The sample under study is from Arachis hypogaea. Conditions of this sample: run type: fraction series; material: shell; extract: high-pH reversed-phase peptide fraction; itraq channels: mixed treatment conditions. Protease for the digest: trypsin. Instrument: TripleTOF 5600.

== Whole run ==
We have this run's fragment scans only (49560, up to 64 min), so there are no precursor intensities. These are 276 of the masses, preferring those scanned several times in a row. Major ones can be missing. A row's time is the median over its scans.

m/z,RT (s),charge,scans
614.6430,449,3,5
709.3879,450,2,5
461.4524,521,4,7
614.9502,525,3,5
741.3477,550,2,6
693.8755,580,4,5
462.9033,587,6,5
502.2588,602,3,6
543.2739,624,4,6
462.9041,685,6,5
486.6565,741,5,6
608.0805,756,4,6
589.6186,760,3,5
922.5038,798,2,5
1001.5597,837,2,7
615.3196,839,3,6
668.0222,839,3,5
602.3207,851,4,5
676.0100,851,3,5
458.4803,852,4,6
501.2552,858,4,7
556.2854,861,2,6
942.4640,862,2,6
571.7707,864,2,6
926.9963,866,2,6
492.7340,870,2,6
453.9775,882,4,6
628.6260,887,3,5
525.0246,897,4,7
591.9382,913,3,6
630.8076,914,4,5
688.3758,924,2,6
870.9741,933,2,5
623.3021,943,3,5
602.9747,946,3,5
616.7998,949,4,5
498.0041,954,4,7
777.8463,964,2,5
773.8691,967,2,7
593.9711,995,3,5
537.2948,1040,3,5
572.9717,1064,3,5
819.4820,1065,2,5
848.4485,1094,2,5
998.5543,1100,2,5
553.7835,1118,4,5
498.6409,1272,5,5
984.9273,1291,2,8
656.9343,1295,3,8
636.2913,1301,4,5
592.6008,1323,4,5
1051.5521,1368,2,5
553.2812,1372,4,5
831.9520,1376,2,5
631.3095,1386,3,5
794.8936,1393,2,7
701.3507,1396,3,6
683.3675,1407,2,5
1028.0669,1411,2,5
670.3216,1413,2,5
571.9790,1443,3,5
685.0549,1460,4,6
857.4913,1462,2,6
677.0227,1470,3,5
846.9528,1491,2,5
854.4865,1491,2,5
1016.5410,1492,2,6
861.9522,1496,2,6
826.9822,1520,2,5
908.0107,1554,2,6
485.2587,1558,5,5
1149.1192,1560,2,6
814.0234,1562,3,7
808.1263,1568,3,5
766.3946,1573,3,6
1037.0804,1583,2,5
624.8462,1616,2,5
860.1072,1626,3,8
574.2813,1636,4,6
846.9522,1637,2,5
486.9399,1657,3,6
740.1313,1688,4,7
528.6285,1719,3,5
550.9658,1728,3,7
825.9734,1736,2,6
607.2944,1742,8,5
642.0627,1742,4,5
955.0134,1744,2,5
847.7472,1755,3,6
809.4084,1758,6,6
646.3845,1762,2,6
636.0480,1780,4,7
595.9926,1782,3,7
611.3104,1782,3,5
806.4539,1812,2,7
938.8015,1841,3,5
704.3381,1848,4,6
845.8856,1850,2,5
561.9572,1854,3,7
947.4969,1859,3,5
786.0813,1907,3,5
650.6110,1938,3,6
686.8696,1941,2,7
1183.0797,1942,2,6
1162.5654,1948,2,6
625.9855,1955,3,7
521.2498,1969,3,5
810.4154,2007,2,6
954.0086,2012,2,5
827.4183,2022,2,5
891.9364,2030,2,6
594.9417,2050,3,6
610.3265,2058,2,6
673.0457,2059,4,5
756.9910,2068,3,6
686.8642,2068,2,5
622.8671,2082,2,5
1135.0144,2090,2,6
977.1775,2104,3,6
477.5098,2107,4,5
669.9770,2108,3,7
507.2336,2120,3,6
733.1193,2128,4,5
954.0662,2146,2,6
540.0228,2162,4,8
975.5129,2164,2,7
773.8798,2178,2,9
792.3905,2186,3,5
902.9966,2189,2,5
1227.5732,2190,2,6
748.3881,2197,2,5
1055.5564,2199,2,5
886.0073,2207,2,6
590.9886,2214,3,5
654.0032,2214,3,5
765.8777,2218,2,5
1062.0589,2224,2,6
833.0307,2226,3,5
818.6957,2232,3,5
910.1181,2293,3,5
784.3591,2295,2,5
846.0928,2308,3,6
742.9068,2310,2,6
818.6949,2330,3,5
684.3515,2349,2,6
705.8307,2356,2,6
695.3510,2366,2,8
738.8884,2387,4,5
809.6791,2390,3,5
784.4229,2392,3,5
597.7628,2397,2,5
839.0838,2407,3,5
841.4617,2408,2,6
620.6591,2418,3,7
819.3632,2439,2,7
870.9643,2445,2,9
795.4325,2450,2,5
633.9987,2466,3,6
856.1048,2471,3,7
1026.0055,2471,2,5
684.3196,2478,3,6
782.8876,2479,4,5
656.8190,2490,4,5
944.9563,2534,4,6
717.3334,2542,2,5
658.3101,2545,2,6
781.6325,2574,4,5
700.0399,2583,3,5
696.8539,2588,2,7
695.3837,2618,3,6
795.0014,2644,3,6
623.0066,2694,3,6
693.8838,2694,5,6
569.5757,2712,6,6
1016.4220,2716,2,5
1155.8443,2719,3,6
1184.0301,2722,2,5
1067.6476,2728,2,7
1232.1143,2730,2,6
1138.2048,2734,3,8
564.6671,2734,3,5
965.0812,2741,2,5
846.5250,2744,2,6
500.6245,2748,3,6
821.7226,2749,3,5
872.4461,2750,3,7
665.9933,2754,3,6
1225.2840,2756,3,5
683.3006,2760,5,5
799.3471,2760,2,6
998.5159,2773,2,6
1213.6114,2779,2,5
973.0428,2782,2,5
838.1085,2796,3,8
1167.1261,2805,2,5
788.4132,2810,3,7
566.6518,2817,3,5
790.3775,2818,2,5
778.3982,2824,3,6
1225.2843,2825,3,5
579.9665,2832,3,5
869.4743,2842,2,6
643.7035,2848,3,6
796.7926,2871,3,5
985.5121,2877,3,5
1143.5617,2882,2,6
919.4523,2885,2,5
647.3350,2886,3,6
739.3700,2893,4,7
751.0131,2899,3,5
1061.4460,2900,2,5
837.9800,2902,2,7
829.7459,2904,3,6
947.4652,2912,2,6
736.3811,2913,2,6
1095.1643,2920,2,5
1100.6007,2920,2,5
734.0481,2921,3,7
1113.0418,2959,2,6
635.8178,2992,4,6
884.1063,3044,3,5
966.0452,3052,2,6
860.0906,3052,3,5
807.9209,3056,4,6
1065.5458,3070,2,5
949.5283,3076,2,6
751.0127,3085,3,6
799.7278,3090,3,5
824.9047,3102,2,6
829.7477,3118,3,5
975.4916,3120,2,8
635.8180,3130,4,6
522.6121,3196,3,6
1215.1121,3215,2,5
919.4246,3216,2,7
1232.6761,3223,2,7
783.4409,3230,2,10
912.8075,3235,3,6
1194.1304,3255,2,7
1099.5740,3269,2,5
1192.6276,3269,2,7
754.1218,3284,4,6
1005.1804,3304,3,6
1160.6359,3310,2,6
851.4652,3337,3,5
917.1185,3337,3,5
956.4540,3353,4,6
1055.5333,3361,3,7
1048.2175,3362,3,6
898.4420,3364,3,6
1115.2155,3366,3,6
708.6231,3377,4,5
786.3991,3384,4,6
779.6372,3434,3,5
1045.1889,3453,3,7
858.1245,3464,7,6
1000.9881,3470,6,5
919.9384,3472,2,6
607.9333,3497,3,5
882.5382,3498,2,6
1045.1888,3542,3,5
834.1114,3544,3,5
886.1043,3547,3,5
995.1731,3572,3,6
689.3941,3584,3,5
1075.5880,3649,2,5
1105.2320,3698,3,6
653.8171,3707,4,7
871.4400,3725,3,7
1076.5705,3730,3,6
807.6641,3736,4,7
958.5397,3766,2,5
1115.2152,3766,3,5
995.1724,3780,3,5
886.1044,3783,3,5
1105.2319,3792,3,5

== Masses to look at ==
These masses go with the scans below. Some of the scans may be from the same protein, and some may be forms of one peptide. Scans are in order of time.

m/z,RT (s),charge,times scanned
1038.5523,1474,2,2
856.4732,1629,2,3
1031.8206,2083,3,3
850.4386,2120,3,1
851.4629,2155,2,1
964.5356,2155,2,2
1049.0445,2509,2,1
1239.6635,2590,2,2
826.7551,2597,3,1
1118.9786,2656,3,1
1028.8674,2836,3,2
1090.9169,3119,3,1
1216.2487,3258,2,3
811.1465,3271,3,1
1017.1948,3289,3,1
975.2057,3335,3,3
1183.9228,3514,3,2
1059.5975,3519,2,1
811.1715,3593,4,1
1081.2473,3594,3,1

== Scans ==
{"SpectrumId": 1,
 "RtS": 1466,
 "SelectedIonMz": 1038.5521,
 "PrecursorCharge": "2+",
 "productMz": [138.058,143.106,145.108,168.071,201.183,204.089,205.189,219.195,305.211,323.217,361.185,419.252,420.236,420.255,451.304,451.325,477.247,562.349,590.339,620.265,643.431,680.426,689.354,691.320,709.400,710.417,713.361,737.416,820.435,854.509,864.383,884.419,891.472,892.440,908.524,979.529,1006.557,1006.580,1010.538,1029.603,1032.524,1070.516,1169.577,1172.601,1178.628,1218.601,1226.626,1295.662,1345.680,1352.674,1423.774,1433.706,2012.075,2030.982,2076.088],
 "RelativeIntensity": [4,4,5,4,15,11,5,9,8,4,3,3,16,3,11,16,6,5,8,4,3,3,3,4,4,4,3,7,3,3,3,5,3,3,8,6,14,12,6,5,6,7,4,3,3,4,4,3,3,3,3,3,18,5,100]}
Best match: [iTRAQ8plex]-DGLFM[Oxidation]ADVNTQLK[iTRAQ8plex]
Posterior probability: 0.99
Ions assigned:
| m/z | ion |
|---|---|
| 451.325 | y1 |
| 1006.580 | y6 |
| 420.236 | b1 |
| 477.247 | b2 |
| 590.339 | b3 |
| 737.416 | b4 |
| 884.419 | b5 |
| 1070.516 | b7 |
| 1169.577 | b8 |
| 820.435 | y12-NH3^2+ |
| 891.472 | b6-CH4SO |
| 562.349 | a3 |
| 1006.557 | parent-CH4SO^2+ |
| 2076.088 | parent |
| 305.211 | cleaved tag |

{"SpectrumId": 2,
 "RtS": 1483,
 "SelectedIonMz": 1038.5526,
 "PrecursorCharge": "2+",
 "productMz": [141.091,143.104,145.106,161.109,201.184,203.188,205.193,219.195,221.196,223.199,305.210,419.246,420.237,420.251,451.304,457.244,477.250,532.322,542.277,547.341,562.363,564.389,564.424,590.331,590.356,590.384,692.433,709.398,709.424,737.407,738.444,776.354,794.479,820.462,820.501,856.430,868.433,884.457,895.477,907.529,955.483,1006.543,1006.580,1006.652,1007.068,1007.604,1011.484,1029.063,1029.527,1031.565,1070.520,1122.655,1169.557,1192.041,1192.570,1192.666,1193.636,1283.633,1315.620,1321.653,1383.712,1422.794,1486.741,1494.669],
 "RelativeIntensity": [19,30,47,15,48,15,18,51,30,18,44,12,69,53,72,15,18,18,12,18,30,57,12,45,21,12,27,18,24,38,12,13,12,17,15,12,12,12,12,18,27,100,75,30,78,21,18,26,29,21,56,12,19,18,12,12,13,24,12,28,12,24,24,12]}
Same precursor as scan 1 and at about the same time. The peaks in common include scan 1's b1, b2, b4, b7 and b8.
Best match: [iTRAQ8plex]-DGLFM[Oxidation]ADVNTQLK[iTRAQ8plex]
Posterior probability: 0.99
Ions assigned:
| m/z | ion |
|---|---|
| 451.304 | y1 |
| 564.389 | y2 |
| 692.433 | y3 |
| 907.529 | y5 |
| 1006.652 | y6 |
| 1192.666 | y8 |
| 1486.741 | y10 |
| 420.237 | b1 |
| 477.250 | b2 |
| 590.356 | b3 |
| 737.407 | b4 |
| 884.457 | b5 |
| 955.483 | b6 |
| 1070.520 | b7 |
| 1169.557 | b8 |
| 1283.633 | b9 |
| 1321.653 | y9-H2O |
| 1422.794 | y10-CH4SO |
| 820.462 | y12-NH3^2+ |
| 1494.669 | b11-H2O |
| 562.363 | a3 |
| 1029.527 | parent-H2O^2+ |
| 457.244 | internal-NTQL |
| 305.210 | cleaved tag |

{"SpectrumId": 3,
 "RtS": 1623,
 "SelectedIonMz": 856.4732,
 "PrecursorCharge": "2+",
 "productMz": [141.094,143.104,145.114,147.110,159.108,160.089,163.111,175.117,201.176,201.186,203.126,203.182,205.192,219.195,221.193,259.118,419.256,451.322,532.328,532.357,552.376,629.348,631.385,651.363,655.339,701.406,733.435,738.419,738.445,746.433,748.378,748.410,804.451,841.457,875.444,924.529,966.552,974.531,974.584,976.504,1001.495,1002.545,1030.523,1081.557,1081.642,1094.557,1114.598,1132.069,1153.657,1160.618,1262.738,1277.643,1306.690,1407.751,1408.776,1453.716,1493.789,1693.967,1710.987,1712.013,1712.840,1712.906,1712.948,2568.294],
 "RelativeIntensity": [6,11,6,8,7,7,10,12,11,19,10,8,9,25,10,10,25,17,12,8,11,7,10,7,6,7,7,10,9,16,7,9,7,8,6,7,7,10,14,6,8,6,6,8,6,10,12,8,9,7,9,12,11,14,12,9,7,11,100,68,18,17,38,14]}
Best match: [iTRAQ8plex]-NLVDEVWTK[iTRAQ8plex]
Posterior probability: 0.99
Ions assigned:
| m/z | ion |
|---|---|
| 451.322 | y1 |
| 552.376 | y2 |
| 738.445 | y3 |
| 966.552 | y5 |
| 1081.557 | y6 |
| 419.256 | b1 |
| 532.328 | b2 |
| 631.385 | b3 |
| 746.433 | b4 |
| 875.444 | b5 |
| 974.531 | b6 |
| 1160.618 | b7 |

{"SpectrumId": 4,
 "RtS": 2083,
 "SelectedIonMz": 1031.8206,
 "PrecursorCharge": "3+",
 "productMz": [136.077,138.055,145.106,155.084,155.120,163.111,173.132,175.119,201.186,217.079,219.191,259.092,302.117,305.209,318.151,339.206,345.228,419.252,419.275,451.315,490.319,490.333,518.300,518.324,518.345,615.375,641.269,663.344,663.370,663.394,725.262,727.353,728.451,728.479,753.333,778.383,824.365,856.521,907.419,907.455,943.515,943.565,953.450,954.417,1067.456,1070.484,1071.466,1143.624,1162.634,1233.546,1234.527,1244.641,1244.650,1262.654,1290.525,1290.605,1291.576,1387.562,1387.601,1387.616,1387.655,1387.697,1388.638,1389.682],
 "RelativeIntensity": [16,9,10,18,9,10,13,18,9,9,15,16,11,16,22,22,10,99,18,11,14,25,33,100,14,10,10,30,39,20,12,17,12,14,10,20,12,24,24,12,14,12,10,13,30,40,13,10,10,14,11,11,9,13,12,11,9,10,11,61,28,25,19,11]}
Best match: [iTRAQ8plex]-NVPLQSSMTVTDEPGYYEDGNFGIR
Posterior probability: 0.99
Ions assigned:
| m/z | ion |
|---|---|
| 175.119 | y1 |
| 345.228 | y3 |
| 663.370 | y6 |
| 778.383 | y7 |
| 907.419 | y8 |
| 1070.484 | y9 |
| 1233.546 | y10 |
| 1290.605 | y11 |
| 1387.616 | y12 |
| 419.252 | b1 |
| 518.324 | b2 |
| 615.375 | b3 |
| 728.451 | b4 |
| 856.521 | b5 |
| 943.565 | b6 |
| 1262.654 | b9 |
| 1067.456 | y19-NH3^2+ |
| 1143.624 | b8-H2O |
| 1244.650 | b9-H2O |
| 490.333 | a2 |
| 155.084 | internal-PG |
| 217.079 | internal-TD |
| 339.206 | internal-PLQ |
| 136.077 | imm Y |
| 305.209 | cleaved tag |
| 1388.638 | y12 13C |

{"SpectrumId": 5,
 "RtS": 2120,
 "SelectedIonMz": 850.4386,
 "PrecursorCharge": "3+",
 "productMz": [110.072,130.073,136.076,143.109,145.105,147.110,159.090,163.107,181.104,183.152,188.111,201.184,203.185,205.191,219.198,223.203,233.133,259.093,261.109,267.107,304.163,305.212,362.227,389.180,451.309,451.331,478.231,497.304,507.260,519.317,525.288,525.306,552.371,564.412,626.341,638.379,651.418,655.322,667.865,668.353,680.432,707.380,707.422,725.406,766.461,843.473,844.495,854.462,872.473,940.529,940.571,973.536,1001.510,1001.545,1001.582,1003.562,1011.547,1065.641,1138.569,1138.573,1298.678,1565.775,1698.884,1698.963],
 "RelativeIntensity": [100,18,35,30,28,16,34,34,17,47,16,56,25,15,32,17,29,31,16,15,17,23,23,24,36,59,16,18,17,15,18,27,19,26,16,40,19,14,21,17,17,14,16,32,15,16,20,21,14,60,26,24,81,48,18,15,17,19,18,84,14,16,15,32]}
Best match: [iTRAQ8plex]-GYLSFEHITWAPYQTK[iTRAQ8plex]
Posterior probability: 0.99
Ions assigned:
| m/z | ion |
|---|---|
| 451.309 | y1 |
| 552.371 | y2 |
| 680.432 | y3 |
| 843.473 | y4 |
| 940.529 | y5 |
| 1011.547 | y6 |
| 1298.678 | y8 |
| 362.227 | b1 |
| 525.306 | b2 |
| 638.379 | b3 |
| 725.406 | b4 |
| 872.473 | b5 |
| 1001.510 | b6 |
| 1138.573 | b7 |
| 626.341 | b8^2+ |
| 707.422 | b4-H2O |
| 854.462 | b5-H2O |
| 667.865 | b9-H2O^2+ |
| 497.304 | a2 |
| 267.107 | internal-EH |
| 389.180 | internal-PYQ |
| 110.072 | imm H |
| 136.076 | imm Y |
| 159.090 | imm W |
| 305.212 | cleaved tag |

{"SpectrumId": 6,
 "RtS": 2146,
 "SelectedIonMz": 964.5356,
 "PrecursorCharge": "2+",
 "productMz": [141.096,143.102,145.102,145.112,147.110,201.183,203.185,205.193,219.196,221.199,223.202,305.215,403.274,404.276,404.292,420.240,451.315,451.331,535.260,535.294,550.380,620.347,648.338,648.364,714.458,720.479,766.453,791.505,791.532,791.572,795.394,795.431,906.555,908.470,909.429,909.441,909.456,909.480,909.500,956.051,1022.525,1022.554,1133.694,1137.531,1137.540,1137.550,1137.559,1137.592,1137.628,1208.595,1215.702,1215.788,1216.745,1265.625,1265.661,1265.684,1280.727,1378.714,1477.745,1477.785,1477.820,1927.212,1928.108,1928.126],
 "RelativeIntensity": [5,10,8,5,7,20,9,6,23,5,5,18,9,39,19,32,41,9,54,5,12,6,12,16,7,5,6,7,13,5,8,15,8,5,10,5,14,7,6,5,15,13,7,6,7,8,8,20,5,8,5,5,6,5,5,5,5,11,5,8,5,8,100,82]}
Best match: [iTRAQ8plex]-DDLFNIN[Deamidated]AGIVK[iTRAQ8plex]
Posterior probability: 0.99
Ions assigned:
| m/z | ion |
|---|---|
| 451.315 | y1 |
| 550.380 | y2 |
| 720.479 | y4 |
| 791.532 | y5 |
| 906.555 | y6 |
| 1133.694 | y8 |
| 1280.727 | y9 |
| 420.240 | b1 |
| 535.260 | b2 |
| 648.338 | b3 |
| 795.431 | b4 |
| 909.456 | b5 |
| 1022.554 | b6 |
| 1137.559 | b7 |
| 1208.595 | b8 |
| 1265.625 | b9 |
| 1378.714 | b10 |
| 1477.785 | b11 |
| 620.347 | a3 |
| 956.051 | parent-NH3^2+ |
| 1928.108 | parent |
| 305.215 | cleaved tag |

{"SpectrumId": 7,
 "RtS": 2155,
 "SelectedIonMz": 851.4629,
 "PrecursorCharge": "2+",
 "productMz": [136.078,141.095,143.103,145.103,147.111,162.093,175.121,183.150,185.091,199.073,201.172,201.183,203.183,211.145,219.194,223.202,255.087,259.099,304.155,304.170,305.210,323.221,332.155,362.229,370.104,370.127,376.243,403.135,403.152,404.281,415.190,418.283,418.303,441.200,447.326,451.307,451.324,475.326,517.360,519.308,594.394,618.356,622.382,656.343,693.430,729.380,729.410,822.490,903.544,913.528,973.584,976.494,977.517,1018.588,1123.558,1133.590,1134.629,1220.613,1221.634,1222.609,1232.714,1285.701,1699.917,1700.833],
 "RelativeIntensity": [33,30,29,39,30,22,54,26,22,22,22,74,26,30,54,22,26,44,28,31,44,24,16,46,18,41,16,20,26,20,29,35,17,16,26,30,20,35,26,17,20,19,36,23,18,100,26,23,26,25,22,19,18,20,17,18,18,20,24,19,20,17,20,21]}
Best match: [iTRAQ8plex]-LVLVEDPLSQER
Posterior probability: 0.90
Ions assigned:
| m/z | ion |
|---|---|
| 175.121 | y1 |
| 304.155 | y2 |
| 729.380 | y6 |
| 418.303 | b1 |
| 517.360 | b2 |
| 973.584 | b6 |
| 415.190 | y3-NH3 |
| 305.210 | cleaved tag |

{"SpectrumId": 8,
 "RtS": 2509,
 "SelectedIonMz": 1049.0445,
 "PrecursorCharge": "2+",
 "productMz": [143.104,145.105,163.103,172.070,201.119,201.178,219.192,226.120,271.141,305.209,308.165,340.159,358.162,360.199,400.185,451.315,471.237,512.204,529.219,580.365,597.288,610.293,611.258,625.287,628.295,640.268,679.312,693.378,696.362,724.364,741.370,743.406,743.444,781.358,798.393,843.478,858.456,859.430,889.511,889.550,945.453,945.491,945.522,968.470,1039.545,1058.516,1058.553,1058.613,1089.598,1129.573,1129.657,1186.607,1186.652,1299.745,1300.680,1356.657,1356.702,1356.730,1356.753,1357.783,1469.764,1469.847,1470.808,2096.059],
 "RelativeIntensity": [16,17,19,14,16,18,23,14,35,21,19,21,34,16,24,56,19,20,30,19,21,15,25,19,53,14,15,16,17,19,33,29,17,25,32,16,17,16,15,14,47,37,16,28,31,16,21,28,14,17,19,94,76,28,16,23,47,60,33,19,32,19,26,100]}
Best match: NGVEEVLGLGALSDYEK[iTRAQ8plex]
Posterior probability: 0.99
Ions assigned:
| m/z | ion |
|---|---|
| 451.315 | y1 |
| 580.365 | y2 |
| 743.406 | y3 |
| 858.456 | y4 |
| 945.491 | y5 |
| 1058.553 | y6 |
| 1129.573 | y7 |
| 1186.607 | y8 |
| 1299.745 | y9 |
| 1356.730 | y10 |
| 1469.847 | y11 |
| 172.070 | b2 |
| 271.141 | b3 |
| 400.185 | b4 |
| 529.219 | b5 |
| 628.295 | b6 |
| 741.370 | b7 |
| 798.393 | b8 |
| 968.470 | b10 |
| 1039.545 | b11 |
| 512.204 | b5-NH3 |
| 610.293 | b6-H2O |
| 611.258 | b6-NH3 |
| 724.364 | b7-NH3 |
| 781.358 | b8-NH3 |
| 201.119 | internal-LS |
| 358.162 | internal-VEE |
| 471.237 | internal-EEVL |
| 305.209 | cleaved tag |

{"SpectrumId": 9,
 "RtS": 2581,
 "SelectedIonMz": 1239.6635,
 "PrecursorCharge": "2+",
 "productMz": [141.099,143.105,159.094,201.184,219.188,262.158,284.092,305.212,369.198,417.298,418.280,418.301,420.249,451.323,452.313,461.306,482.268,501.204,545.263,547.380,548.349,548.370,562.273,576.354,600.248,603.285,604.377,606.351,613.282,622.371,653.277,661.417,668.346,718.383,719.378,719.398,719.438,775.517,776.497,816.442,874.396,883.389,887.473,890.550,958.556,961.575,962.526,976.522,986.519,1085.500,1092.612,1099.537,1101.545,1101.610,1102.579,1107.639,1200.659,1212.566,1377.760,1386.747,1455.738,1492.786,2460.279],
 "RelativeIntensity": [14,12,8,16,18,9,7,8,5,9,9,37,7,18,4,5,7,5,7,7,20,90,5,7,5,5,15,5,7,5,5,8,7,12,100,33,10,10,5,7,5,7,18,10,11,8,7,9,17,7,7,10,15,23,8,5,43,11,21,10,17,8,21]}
Best match: [iTRAQ8plex]-IGEDPAVDVWMADNLPK[iTRAQ8plex]
Posterior probability: 0.99
Ions assigned:
| m/z | ion |
|---|---|
| 451.323 | y1 |
| 548.370 | y2 |
| 775.517 | y4 |
| 890.550 | y5 |
| 961.575 | y6 |
| 1092.612 | y7 |
| 1377.760 | y9 |
| 1492.786 | y10 |
| 418.301 | b1 |
| 604.377 | b3 |
| 719.378 | b4 |
| 816.442 | b5 |
| 887.473 | b6 |
| 986.519 | b7 |
| 1101.545 | b8 |
| 1200.659 | b9 |
| 1386.747 | b10 |
| 576.354 | a3 |
| 958.556 | a7 |
| 482.268 | internal-PAVDV |
| 668.346 | internal-PAVDVW |
| 159.094 | imm W |
| 305.212 | cleaved tag |

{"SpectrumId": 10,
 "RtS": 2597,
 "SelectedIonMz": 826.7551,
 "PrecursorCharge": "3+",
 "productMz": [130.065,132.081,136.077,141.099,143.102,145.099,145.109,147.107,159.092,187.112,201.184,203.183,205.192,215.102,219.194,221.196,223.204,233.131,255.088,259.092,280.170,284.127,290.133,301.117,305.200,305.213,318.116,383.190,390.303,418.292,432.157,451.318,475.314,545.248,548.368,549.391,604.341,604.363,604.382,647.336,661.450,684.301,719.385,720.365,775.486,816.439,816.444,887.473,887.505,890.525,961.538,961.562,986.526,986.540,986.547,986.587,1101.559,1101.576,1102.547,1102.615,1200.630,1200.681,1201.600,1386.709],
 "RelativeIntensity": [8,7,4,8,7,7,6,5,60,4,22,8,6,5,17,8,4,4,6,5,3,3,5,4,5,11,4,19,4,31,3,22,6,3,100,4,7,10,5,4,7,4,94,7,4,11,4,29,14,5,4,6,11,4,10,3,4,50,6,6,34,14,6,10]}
The same neutral mass as scan 9, at another charge and at about the same time. Shared peaks include scan 9's b1, b3, b4, b5, b6, y1, y2 and y6.
Best match: [iTRAQ8plex]-IGEDPAVDVWMADNLPK[iTRAQ8plex]
Posterior probability: 0.99
Ions assigned:
| m/z | ion |
|---|---|
| 451.318 | y1 |
| 548.368 | y2 |
| 661.450 | y3 |
| 775.486 | y4 |
| 890.525 | y5 |
| 961.562 | y6 |
| 418.292 | b1 |
| 475.314 | b2 |
| 604.363 | b3 |
| 719.385 | b4 |
| 816.439 | b5 |
| 887.473 | b6 |
| 986.547 | b7 |
| 1101.576 | b8 |
| 1200.630 | b9 |
| 1386.709 | b10 |
| 390.303 | a1 |
| 215.102 | internal-VD |
| 284.127 | internal-DPA |
| 301.117 | internal-ADN |
| 318.116 | internal-MAD |
| 383.190 | internal-DPAV |
| 432.157 | internal-MADN |
| 159.092 | imm W |
| 305.213 | cleaved tag |

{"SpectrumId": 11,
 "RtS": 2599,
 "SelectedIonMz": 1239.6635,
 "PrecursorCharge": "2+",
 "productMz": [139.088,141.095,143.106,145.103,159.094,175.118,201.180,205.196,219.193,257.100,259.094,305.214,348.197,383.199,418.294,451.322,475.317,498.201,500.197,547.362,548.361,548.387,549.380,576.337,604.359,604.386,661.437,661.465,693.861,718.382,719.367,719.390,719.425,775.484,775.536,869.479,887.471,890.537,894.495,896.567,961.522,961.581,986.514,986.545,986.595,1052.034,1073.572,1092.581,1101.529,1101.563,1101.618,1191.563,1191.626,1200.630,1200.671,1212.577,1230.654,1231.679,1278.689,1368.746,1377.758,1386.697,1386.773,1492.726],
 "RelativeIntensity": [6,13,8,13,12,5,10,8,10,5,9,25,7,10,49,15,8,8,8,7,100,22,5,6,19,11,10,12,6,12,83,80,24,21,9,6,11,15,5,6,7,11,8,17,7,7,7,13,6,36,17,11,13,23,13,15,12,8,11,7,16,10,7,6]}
The same precursor as scan 9 and at about the same time. The peaks in common include that scan's b4, b6, b8, y1, y2, y5, y6 and y9.
Best match: [iTRAQ8plex]-IGEDPAVDVWMADNLPK[iTRAQ8plex]
Posterior probability: 0.99
Ions assigned:
| m/z | ion |
|---|---|
| 451.322 | y1 |
| 548.361 | y2 |
| 661.465 | y3 |
| 775.484 | y4 |
| 890.537 | y5 |
| 961.581 | y6 |
| 1092.581 | y7 |
| 1278.689 | y8 |
| 1377.758 | y9 |
| 1492.726 | y10 |
| 418.294 | b1 |
| 475.317 | b2 |
| 604.359 | b3 |
| 719.390 | b4 |
| 887.471 | b6 |
| 986.545 | b7 |
| 1101.563 | b8 |
| 1200.630 | b9 |
| 1386.697 | b10 |
| 869.479 | b6-H2O |
| 1368.746 | b10-H2O |
| 1073.572 | a8 |
| 1230.654 | parent-H2O^2+ |
| 159.094 | imm W |
| 305.214 | cleaved tag |

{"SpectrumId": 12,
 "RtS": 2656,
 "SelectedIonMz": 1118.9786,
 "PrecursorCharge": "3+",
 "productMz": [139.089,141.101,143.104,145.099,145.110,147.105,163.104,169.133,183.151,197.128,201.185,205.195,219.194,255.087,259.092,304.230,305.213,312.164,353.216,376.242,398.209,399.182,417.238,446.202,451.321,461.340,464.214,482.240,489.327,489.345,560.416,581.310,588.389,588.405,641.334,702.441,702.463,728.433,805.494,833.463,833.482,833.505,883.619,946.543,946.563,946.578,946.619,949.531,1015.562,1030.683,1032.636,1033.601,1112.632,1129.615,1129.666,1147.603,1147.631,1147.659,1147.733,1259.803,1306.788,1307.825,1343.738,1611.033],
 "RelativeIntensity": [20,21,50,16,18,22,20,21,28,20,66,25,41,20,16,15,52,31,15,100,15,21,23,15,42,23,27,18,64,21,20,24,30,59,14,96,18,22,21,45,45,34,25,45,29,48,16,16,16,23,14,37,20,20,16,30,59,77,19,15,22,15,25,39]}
Best match: [iTRAQ8plex]-ALVNMISNPVNSTVPIAAEVFK[iTRAQ8plex]K[iTRAQ8plex]
Posterior probability: 0.99
Ions assigned:
| m/z | ion |
|---|---|
| 451.321 | y1 |
| 883.619 | y2 |
| 1030.683 | y3 |
| 1611.033 | y9 |
| 376.242 | b1 |
| 489.327 | b2 |
| 588.405 | b3 |
| 702.441 | b4 |
| 833.482 | b5 |
| 946.563 | b6 |
| 1033.601 | b7 |
| 1147.631 | b8 |
| 1343.738 | b10 |
| 1015.562 | b7-H2O |
| 1129.615 | b8-H2O |
| 461.340 | a2 |
| 560.416 | a3 |
| 805.494 | a5 |
| 353.216 | internal-PIAA |
| 446.202 | internal-NMIS |
| 305.213 | cleaved tag |

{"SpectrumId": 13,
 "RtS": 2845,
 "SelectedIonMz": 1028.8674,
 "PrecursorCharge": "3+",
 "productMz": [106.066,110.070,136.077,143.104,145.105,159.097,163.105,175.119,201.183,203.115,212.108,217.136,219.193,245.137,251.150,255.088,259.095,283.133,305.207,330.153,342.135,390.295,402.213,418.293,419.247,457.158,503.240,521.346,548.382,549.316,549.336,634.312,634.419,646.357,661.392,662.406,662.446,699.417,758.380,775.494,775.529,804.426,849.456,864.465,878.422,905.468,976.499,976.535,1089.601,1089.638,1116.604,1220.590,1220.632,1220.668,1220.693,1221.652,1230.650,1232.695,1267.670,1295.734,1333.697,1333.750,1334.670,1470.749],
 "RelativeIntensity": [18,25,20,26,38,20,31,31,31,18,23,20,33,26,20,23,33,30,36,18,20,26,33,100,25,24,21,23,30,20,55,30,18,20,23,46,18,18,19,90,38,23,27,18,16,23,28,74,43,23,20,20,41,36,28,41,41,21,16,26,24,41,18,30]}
Best match: [iTRAQ8plex]-IMLLPEDDPNATHIMIATGTGVAPFR
Posterior probability: 0.99
Ions assigned:
| m/z | ion |
|---|---|
| 175.119 | y1 |
| 419.247 | y3 |
| 646.357 | y6 |
| 804.426 | y8 |
| 905.468 | y9 |
| 976.535 | y10 |
| 1089.601 | y11 |
| 1220.632 | y12 |
| 1333.750 | y13 |
| 1470.749 | y14 |
| 418.293 | b1 |
| 549.336 | b2 |
| 662.406 | b3 |
| 775.494 | b4 |
| 1116.604 | b7 |
| 1333.697 | b23^2+ |
| 402.213 | y3-NH3 |
| 976.499 | y19-NH3^2+ |
| 390.295 | a1 |
| 521.346 | a2 |
| 634.419 | a3 |
| 251.150 | internal-HI |
| 283.133 | internal-PNA |
| 457.158 | internal-PEDD |
| 110.070 | imm H |
| 305.207 | cleaved tag |
| 1221.652 | y12 13C |

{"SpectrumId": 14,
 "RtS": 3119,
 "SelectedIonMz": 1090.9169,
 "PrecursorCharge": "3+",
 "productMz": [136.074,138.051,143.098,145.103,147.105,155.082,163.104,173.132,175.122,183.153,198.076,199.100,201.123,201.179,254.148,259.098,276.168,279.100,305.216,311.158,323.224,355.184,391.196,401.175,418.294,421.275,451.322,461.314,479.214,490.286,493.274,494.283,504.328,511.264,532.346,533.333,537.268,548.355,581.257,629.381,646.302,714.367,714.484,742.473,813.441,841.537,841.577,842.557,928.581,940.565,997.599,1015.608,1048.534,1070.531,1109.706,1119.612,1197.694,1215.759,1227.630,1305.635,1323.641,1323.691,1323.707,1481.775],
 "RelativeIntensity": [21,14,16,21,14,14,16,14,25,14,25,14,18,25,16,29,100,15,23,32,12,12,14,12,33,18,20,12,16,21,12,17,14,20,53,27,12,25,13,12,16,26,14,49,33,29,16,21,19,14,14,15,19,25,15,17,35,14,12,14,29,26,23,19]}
Best match: [iTRAQ8plex]-LNPLVSSLSLYDIAGTPGVAADVSHVNTR
Posterior probability: 0.90
Ions assigned:
| m/z | ion |
|---|---|
| 175.122 | y1 |
| 276.168 | y2 |
| 418.294 | b1 |
| 532.346 | b2 |
| 629.381 | b3 |
| 742.473 | b4 |
| 841.537 | b5 |
| 928.581 | b6 |
| 1015.608 | b7 |
| 1215.759 | b9 |
| 1305.635 | y13-NH3 |
| 1119.612 | y22-H2O^2+ |
| 997.599 | b7-H2O |
| 1197.694 | b9-H2O |
| 504.328 | a2 |
| 714.484 | a4 |
| 254.148 | internal-PGV |
| 479.214 | internal-SLYD |
| 136.074 | imm Y |
| 305.216 | cleaved tag |

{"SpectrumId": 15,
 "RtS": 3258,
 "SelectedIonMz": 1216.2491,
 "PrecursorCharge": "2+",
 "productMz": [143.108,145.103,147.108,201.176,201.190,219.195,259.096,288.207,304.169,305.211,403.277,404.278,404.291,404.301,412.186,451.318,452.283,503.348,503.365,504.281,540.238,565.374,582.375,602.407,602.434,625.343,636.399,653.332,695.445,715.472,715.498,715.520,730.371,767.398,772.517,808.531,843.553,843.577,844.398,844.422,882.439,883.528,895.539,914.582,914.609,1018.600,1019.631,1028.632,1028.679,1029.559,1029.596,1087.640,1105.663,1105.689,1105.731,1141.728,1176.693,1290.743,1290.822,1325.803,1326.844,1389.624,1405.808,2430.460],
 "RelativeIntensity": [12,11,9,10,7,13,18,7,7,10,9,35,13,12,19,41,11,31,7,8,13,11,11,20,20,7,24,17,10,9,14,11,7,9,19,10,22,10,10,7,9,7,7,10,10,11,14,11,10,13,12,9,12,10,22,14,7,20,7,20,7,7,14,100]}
Best match: [iTRAQ8plex]-VVVLGAAGGIGQPLSLLMK[iTRAQ8plex]
Posterior probability: 0.99
Ions assigned:
| m/z | ion |
|---|---|
| 451.318 | y1 |
| 582.375 | y2 |
| 695.445 | y3 |
| 808.531 | y4 |
| 895.539 | y5 |
| 1105.689 | y7 |
| 1290.743 | y9 |
| 404.278 | b1 |
| 503.348 | b2 |
| 602.407 | b3 |
| 715.498 | b4 |
| 772.517 | b5 |
| 843.553 | b6 |
| 914.609 | b7 |
| 1028.632 | b9 |
| 1141.728 | b10 |
| 1326.844 | b12 |
| 1405.808 | b13-H2O |
| 305.211 | cleaved tag |
Likely interfering peptide: [iTRAQ8plex]-FIAFVSAEAETDNPESELR (2+, m/z 1215.11): y2 288.207, y4 504.281, b3 636.399, y6 730.371, y7 844.422, y12 1389.624

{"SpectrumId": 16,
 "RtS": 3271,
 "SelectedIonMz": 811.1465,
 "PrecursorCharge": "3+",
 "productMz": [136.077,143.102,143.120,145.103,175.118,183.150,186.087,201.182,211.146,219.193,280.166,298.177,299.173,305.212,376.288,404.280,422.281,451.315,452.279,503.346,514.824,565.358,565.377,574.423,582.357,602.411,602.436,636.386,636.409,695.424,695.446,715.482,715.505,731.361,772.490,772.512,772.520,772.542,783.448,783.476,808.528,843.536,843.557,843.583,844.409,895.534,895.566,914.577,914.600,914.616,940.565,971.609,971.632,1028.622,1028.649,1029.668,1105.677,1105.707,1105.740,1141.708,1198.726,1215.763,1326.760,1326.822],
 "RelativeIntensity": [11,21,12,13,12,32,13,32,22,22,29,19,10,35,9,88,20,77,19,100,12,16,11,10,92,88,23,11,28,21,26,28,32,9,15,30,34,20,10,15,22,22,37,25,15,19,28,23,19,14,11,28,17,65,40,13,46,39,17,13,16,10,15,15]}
Same neutral mass as scan 15, at another charge and at about the same time. Shared peaks include scan 15's b7, b9, b10, b12, y1, y3, y4 and y7.
Best match: [iTRAQ8plex]-VVVLGAAGGIGQPLSLLMK[iTRAQ8plex]
Posterior probability: 0.99
Ions assigned:
| m/z | ion |
|---|---|
| 451.315 | y1 |
| 582.357 | y2 |
| 695.446 | y3 |
| 808.528 | y4 |
| 895.566 | y5 |
| 1105.707 | y7 |
| 404.280 | b1 |
| 503.346 | b2 |
| 602.411 | b3 |
| 715.505 | b4 |
| 772.520 | b5 |
| 843.557 | b6 |
| 914.600 | b7 |
| 971.609 | b8 |
| 1028.649 | b9 |
| 1141.708 | b10 |
| 1198.726 | b11 |
| 1326.822 | b12 |
| 1215.763 | y8-H2O |
| 376.288 | a1 |
| 574.423 | a3 |
| 183.150 | internal-PL-CO |
| 186.087 | internal-GQ |
| 211.146 | internal-PL |
| 280.166 | internal-PLS-H2O |
| 298.177 | internal-PLS |
| 299.173 | internal-IGQ |
| 305.212 | cleaved tag |
| 1029.668 | b9 13C |

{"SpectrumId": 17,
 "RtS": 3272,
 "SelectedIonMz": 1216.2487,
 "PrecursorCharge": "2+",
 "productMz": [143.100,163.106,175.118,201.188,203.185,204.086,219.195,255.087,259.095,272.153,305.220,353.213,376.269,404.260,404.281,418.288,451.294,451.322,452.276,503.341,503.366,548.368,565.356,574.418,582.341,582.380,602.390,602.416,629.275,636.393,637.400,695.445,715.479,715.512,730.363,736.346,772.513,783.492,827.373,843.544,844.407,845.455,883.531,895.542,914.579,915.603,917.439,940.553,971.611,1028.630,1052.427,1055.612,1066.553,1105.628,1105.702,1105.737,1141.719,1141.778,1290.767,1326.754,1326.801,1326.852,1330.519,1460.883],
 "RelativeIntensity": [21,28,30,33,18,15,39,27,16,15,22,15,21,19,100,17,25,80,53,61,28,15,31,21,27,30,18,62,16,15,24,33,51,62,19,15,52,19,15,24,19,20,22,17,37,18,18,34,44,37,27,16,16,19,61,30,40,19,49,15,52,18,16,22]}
The same precursor as scan 15 and at about the same time. Recurring here: that scan's b6, b9, b10, y1, y3, y5, y7 and y9.
Best match: [iTRAQ8plex]-VVVLGAAGGIGQPLSLLMK[iTRAQ8plex]
Posterior probability: 0.99
Ions assigned:
| m/z | ion |
|---|---|
| 451.322 | y1 |
| 582.341 | y2 |
| 695.445 | y3 |
| 895.542 | y5 |
| 1105.702 | y7 |
| 1290.767 | y9 |
| 1460.883 | y11 |
| 404.281 | b1 |
| 503.341 | b2 |
| 602.416 | b3 |
| 715.512 | b4 |
| 772.513 | b5 |
| 843.544 | b6 |
| 914.579 | b7 |
| 971.611 | b8 |
| 1028.630 | b9 |
| 1141.719 | b10 |
| 1326.801 | b12 |
| 637.400 | y9-NH3^2+ |
| 574.418 | a3 |

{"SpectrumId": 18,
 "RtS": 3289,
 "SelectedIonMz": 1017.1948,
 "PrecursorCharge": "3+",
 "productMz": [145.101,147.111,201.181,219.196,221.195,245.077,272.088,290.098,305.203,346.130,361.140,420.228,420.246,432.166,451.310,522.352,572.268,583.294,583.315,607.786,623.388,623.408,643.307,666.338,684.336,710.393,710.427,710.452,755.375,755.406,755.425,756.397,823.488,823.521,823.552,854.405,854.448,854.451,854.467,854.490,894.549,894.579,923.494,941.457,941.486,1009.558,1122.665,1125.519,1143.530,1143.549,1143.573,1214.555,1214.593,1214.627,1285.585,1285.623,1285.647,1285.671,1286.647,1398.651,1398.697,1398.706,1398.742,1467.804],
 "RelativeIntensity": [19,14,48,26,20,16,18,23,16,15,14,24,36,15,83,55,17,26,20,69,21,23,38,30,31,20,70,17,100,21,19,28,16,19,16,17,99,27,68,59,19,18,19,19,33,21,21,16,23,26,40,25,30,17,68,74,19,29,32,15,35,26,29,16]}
Best match: [iTRAQ8plex]-DYTAVSSDAALLATDELDALSTAK[iTRAQ8plex]
Posterior probability: 0.99
Ions assigned:
| m/z | ion |
|---|---|
| 451.310 | y1 |
| 522.352 | y2 |
| 623.408 | y3 |
| 710.427 | y4 |
| 823.521 | y5 |
| 894.549 | y6 |
| 1009.558 | y7 |
| 1122.665 | y8 |
| 1467.804 | y11 |
| 420.246 | b1 |
| 583.294 | b2 |
| 684.336 | b3 |
| 755.375 | b4 |
| 854.451 | b5 |
| 941.486 | b6 |
| 1143.549 | b8 |
| 1214.593 | b9 |
| 1285.623 | b10 |
| 1398.706 | b11 |
| 666.338 | b3-H2O |
| 923.494 | b6-H2O |
| 1125.519 | b8-H2O |
| 245.077 | internal-DE |
| 272.088 | internal-SSD-H2O |
| 290.098 | internal-SSD |
| 346.130 | internal-TDE |
| 361.140 | internal-SSDA |
| 1286.647 | b10 13C |

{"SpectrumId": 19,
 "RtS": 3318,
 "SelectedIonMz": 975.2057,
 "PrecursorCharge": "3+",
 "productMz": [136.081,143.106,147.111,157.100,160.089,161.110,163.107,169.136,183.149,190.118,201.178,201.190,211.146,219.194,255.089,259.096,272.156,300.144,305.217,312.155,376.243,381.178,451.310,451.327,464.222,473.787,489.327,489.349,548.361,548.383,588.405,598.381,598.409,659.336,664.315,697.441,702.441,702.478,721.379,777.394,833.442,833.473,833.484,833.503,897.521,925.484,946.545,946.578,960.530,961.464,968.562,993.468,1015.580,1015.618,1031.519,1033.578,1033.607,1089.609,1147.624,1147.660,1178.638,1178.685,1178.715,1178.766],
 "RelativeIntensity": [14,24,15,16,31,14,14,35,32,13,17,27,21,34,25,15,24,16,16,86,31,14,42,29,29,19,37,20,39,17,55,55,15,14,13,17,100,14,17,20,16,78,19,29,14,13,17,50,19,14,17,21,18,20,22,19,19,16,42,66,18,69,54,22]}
Best match: [iTRAQ8plex]-ALVNMISNPVNSTVPIAAEVFK[iTRAQ8plex] with an M+1 precursor
Posterior probability: 0.60
Not ruled out: [iTRAQ8plex]-ALVNMISNPVN[Deamidated]STVPIAAEVFK[iTRAQ8plex] (prob. 0.30)
A deamidated peptide is hard to tell from a heavier isotope of the unmodified one.
Ions assigned (top candidate):
| m/z | ion |
|---|---|
| 451.310 | y1 |
| 598.381 | y2 |
| 697.441 | y3 |
| 897.521 | y5 |
| 968.562 | y6 |
| 1178.715 | y8 |
| 376.243 | b1 |
| 489.327 | b2 |
| 588.405 | b3 |
| 702.441 | b4 |
| 833.484 | b5 |
| 946.578 | b6 |
| 1033.607 | b7 |
| 1147.660 | b8 |
| 1015.580 | b7-H2O |

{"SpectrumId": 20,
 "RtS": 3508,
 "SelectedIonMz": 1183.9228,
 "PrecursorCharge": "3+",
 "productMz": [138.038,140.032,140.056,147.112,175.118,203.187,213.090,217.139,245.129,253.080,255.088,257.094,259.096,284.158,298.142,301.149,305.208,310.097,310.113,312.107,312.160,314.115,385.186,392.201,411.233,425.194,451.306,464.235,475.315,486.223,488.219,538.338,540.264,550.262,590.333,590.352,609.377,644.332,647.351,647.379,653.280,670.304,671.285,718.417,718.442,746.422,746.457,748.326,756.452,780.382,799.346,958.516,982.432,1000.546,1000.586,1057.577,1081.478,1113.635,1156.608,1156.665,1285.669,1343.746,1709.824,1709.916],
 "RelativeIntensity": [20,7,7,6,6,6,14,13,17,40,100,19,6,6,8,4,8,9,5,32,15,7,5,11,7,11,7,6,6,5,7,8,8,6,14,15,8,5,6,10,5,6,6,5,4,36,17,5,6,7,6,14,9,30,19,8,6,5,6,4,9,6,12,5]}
Best match: [iTRAQ8plex]-GLN[Deamidated]GVPDVVEC[Carbamidomethyl]SFVQSNVTELPFFASK[iTRAQ8plex]
Posterior probability: 0.98
Ions assigned:
| m/z | ion |
|---|---|
| 451.306 | y1 |
| 538.338 | y2 |
| 609.377 | y3 |
| 305.208 | y3^2+ |
| 756.452 | y4 |
| 1000.586 | y6 |
| 1113.635 | y7 |
| 1343.746 | y9 |
| 475.315 | b2 |
| 590.352 | b3 |
| 647.379 | b4 |
| 746.422 | b5 |
| 958.516 | b7 |
| 1057.577 | b8 |
| 1156.665 | b9 |
| 1285.669 | b10 |
| 1000.546 | y15-H2O^2+ |
| 718.442 | a5 |
| 301.149 | internal-SNV |
| 392.201 | internal-PFF |
| 488.219 | internal-VVEC[Carbamidomethyl] |
| 540.264 | internal-PDVVE |
| 550.262 | internal-PFFAS |

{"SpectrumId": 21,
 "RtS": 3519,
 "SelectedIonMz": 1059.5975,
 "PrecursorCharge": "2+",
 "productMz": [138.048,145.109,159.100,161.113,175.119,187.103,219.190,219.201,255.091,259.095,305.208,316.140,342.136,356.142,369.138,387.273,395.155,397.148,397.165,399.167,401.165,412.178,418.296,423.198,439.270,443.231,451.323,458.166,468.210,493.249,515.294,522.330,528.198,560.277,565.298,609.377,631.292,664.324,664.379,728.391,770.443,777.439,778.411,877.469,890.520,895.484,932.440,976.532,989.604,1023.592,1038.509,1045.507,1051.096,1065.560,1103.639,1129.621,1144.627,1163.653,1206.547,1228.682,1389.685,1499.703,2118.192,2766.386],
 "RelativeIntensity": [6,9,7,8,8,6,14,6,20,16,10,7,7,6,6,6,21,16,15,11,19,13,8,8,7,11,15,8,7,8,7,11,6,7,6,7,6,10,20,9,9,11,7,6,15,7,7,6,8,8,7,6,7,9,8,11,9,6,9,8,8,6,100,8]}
Best match: [iTRAQ8plex]-LMDLIVNSLYSNK[iTRAQ8plex]
Posterior probability: 0.99
Ions assigned:
| m/z | ion |
|---|---|
| 451.323 | y1 |
| 1129.621 | y7 |
| 565.298 | y7^2+ |
| 1228.682 | y8 |
| 418.296 | b1 |
| 664.379 | b3 |
| 777.439 | b4 |
| 890.520 | b5 |
| 989.604 | b6 |
| 1103.639 | b7 |
| 1051.096 | parent-NH3^2+ |
| 2118.192 | parent |
| 305.208 | cleaved tag |

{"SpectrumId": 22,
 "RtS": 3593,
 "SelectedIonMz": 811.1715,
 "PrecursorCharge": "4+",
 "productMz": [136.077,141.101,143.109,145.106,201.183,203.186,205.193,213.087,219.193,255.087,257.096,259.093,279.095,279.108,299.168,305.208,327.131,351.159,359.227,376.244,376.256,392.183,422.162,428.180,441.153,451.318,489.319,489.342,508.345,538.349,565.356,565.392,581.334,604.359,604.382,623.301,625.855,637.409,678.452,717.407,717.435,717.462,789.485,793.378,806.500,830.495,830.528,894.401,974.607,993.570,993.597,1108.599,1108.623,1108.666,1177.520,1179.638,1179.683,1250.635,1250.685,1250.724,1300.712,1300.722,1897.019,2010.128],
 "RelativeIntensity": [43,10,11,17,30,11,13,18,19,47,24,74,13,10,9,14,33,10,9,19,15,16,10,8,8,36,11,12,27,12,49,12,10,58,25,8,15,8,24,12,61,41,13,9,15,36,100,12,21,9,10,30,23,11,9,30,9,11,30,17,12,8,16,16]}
Best match: [iTRAQ8plex]-AIDLLYDAALVSSGFTPDNPAQLGGK[iTRAQ8plex]
Posterior probability: 0.99
Ions assigned:
| m/z | ion |
|---|---|
| 451.318 | y1 |
| 508.345 | y2 |
| 565.356 | y3 |
| 678.452 | y4 |
| 806.500 | y5 |
| 974.607 | y7 |
| 1300.712 | y10 |
| 376.244 | b1 |
| 489.342 | b2 |
| 604.359 | b3 |
| 717.435 | b4 |
| 830.528 | b5 |
| 993.597 | b6 |
| 1108.623 | b7 |
| 1179.638 | b8 |
| 1250.685 | b9 |
| 789.485 | y5-NH3 |
| 213.087 | internal-PD |
| 279.095 | internal-YD |
| 299.168 | internal-QLG |
| 327.131 | internal-PDN |
| 392.183 | internal-LYD |
| 428.180 | internal-TPDN |
| 136.077 | imm Y |
| 305.208 | cleaved tag |

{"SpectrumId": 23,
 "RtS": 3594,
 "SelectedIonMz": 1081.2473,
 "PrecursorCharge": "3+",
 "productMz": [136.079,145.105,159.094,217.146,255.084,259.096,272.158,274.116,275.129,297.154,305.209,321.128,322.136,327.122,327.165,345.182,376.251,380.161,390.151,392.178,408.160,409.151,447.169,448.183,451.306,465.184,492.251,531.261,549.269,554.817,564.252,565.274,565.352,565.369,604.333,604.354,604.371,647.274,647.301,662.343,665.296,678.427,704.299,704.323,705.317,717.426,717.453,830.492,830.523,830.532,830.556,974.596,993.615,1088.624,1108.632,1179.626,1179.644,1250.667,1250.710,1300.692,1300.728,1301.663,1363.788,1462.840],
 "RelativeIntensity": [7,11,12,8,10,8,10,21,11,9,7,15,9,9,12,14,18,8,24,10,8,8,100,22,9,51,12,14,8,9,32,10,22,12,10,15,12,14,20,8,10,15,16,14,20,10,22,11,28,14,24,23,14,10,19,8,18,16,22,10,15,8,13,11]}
The same neutral mass as scan 22, at another charge and at about the same time. The peaks in common include that scan's b5, b6, b7, b8, b9, y3, y7 and y10.
Best match: [iTRAQ8plex]-AIDLLYDAALVSSGFTPDNPAQLGGK[iTRAQ8plex]
Posterior probability: 0.99
Ions assigned:
| m/z | ion |
|---|---|
| 451.306 | y1 |
| 565.369 | y3 |
| 678.427 | y4 |
| 974.596 | y7 |
| 1088.624 | y8 |
| 1300.728 | y10 |
| 376.251 | b1 |
| 604.354 | b3 |
| 717.453 | b4 |
| 830.532 | b5 |
| 993.615 | b6 |
| 1108.632 | b7 |
| 1179.644 | b8 |
| 1250.710 | b9 |
| 1363.788 | b10 |
| 1462.840 | b11 |
| 297.154 | internal-PAQ |
| 392.178 | internal-LYD |
| 305.209 | cleaved tag |

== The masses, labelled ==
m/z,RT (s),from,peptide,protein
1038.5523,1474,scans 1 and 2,[iTRAQ8plex]-DGLFM[Oxidation]ADVNTQLK[iTRAQ8plex],a variant or close relative of Mitochondrial outer membrane protein porin (A0A444X7Z4)
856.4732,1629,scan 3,[iTRAQ8plex]-NLVDEVWTK[iTRAQ8plex],Xaa-Pro aminopeptidase P (A0A444Z9S5)
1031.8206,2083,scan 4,[iTRAQ8plex]-NVPLQSSMTVTDEPGYYEDGNFGIR,Xaa-Pro aminopeptidase P (A0A444Z9S5)
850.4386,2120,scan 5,[iTRAQ8plex]-GYLSFEHITWAPYQTK[iTRAQ8plex],Xaa-Pro aminopeptidase P (A0A444Z9S5)
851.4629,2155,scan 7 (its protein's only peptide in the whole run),[iTRAQ8plex]-LVLVEDPLSQER,BAG family molecular chaperone regulator (A0A444XX45) (rests on one peptide)
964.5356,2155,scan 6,[iTRAQ8plex]-DDLFNIN[Deamidated]AGIVK[iTRAQ8plex],Malate dehydrogenase (A0A445DYK2)
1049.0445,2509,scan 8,NGVEEVLGLGALSDYEK[iTRAQ8plex],Malate dehydrogenase (A0A445DYK2)
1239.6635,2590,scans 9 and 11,[iTRAQ8plex]-IGEDPAVDVWMADNLPK[iTRAQ8plex],Xaa-Pro aminopeptidase P (A0A444Z9S5)
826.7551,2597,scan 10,[iTRAQ8plex]-IGEDPAVDVWMADNLPK[iTRAQ8plex],Xaa-Pro aminopeptidase P (A0A444Z9S5)
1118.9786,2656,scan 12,[iTRAQ8plex]-ALVNMISNPVNSTVPIAAEVFK[iTRAQ8plex]K[iTRAQ8plex],Malate dehydrogenase (A0A445DYK2)
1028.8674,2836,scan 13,[iTRAQ8plex]-IMLLPEDDPNATHIMIATGTGVAPFR,"Ferredoxin--NADP reductase, chloroplastic (A0A444ZDS3)"
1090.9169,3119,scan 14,[iTRAQ8plex]-LNPLVSSLSLYDIAGTPGVAADVSHVNTR,Malate dehydrogenase (A0A445DYK2)
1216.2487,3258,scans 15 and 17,[iTRAQ8plex]-VVVLGAAGGIGQPLSLLMK[iTRAQ8plex],Malate dehydrogenase (A0A445DYK2)
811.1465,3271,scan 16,[iTRAQ8plex]-VVVLGAAGGIGQPLSLLMK[iTRAQ8plex],Malate dehydrogenase (A0A445DYK2)
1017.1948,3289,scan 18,[iTRAQ8plex]-DYTAVSSDAALLATDELDALSTAK[iTRAQ8plex],Xaa-Pro aminopeptidase P (A0A444Z9S5)
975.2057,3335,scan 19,[iTRAQ8plex]-ALVNMISNPVNSTVPIAAEVFK[iTRAQ8plex] with an M+1 precursor (uncertain),Malate dehydrogenase (A0A445DYK2)
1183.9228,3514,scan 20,[iTRAQ8plex]-GLN[Deamidated]GVPDVVEC[Carbamidomethyl]SFVQSNVTELPFFASK[iTRAQ8plex],Malate dehydrogenase (A0A445DYK2)
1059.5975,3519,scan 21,[iTRAQ8plex]-LMDLIVNSLYSNK[iTRAQ8plex],Uncharacterized protein (A0A444YFP3)
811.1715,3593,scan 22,[iTRAQ8plex]-AIDLLYDAALVSSGFTPDNPAQLGGK[iTRAQ8plex],Uncharacterized protein (A0A444YFP3)
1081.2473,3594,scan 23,[iTRAQ8plex]-AIDLLYDAALVSSGFTPDNPAQLGGK[iTRAQ8plex],Uncharacterized protein (A0A444YFP3)

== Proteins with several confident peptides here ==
- Scans 3, 4, 5, 9, 10, 11 and 18: 5 peptides of Xaa-Pro aminopeptidase P (Ahy_B05g079414, A0A444Z9S5). These scans cover residues 87-103, 139-147, 249-272, 573-597 and 617-632 of its 679 residues.
- Scans 6, 8, 12, 14, 15, 16, 17, 19 and 20: 7 peptides of Malate dehydrogenase (Ahy_A03g014799, A0A445DYK2). These scans cover residues 36-83, 120-131, 144-166, 274-300 and 306-322 of its 345 residues.
- Scans 21, 22 and 23: 2 peptides of Uncharacterized protein (Ahy_B07g088881, A0A444YFP3). These scans cover residues 97-109 and 717-742 of its 789 residues.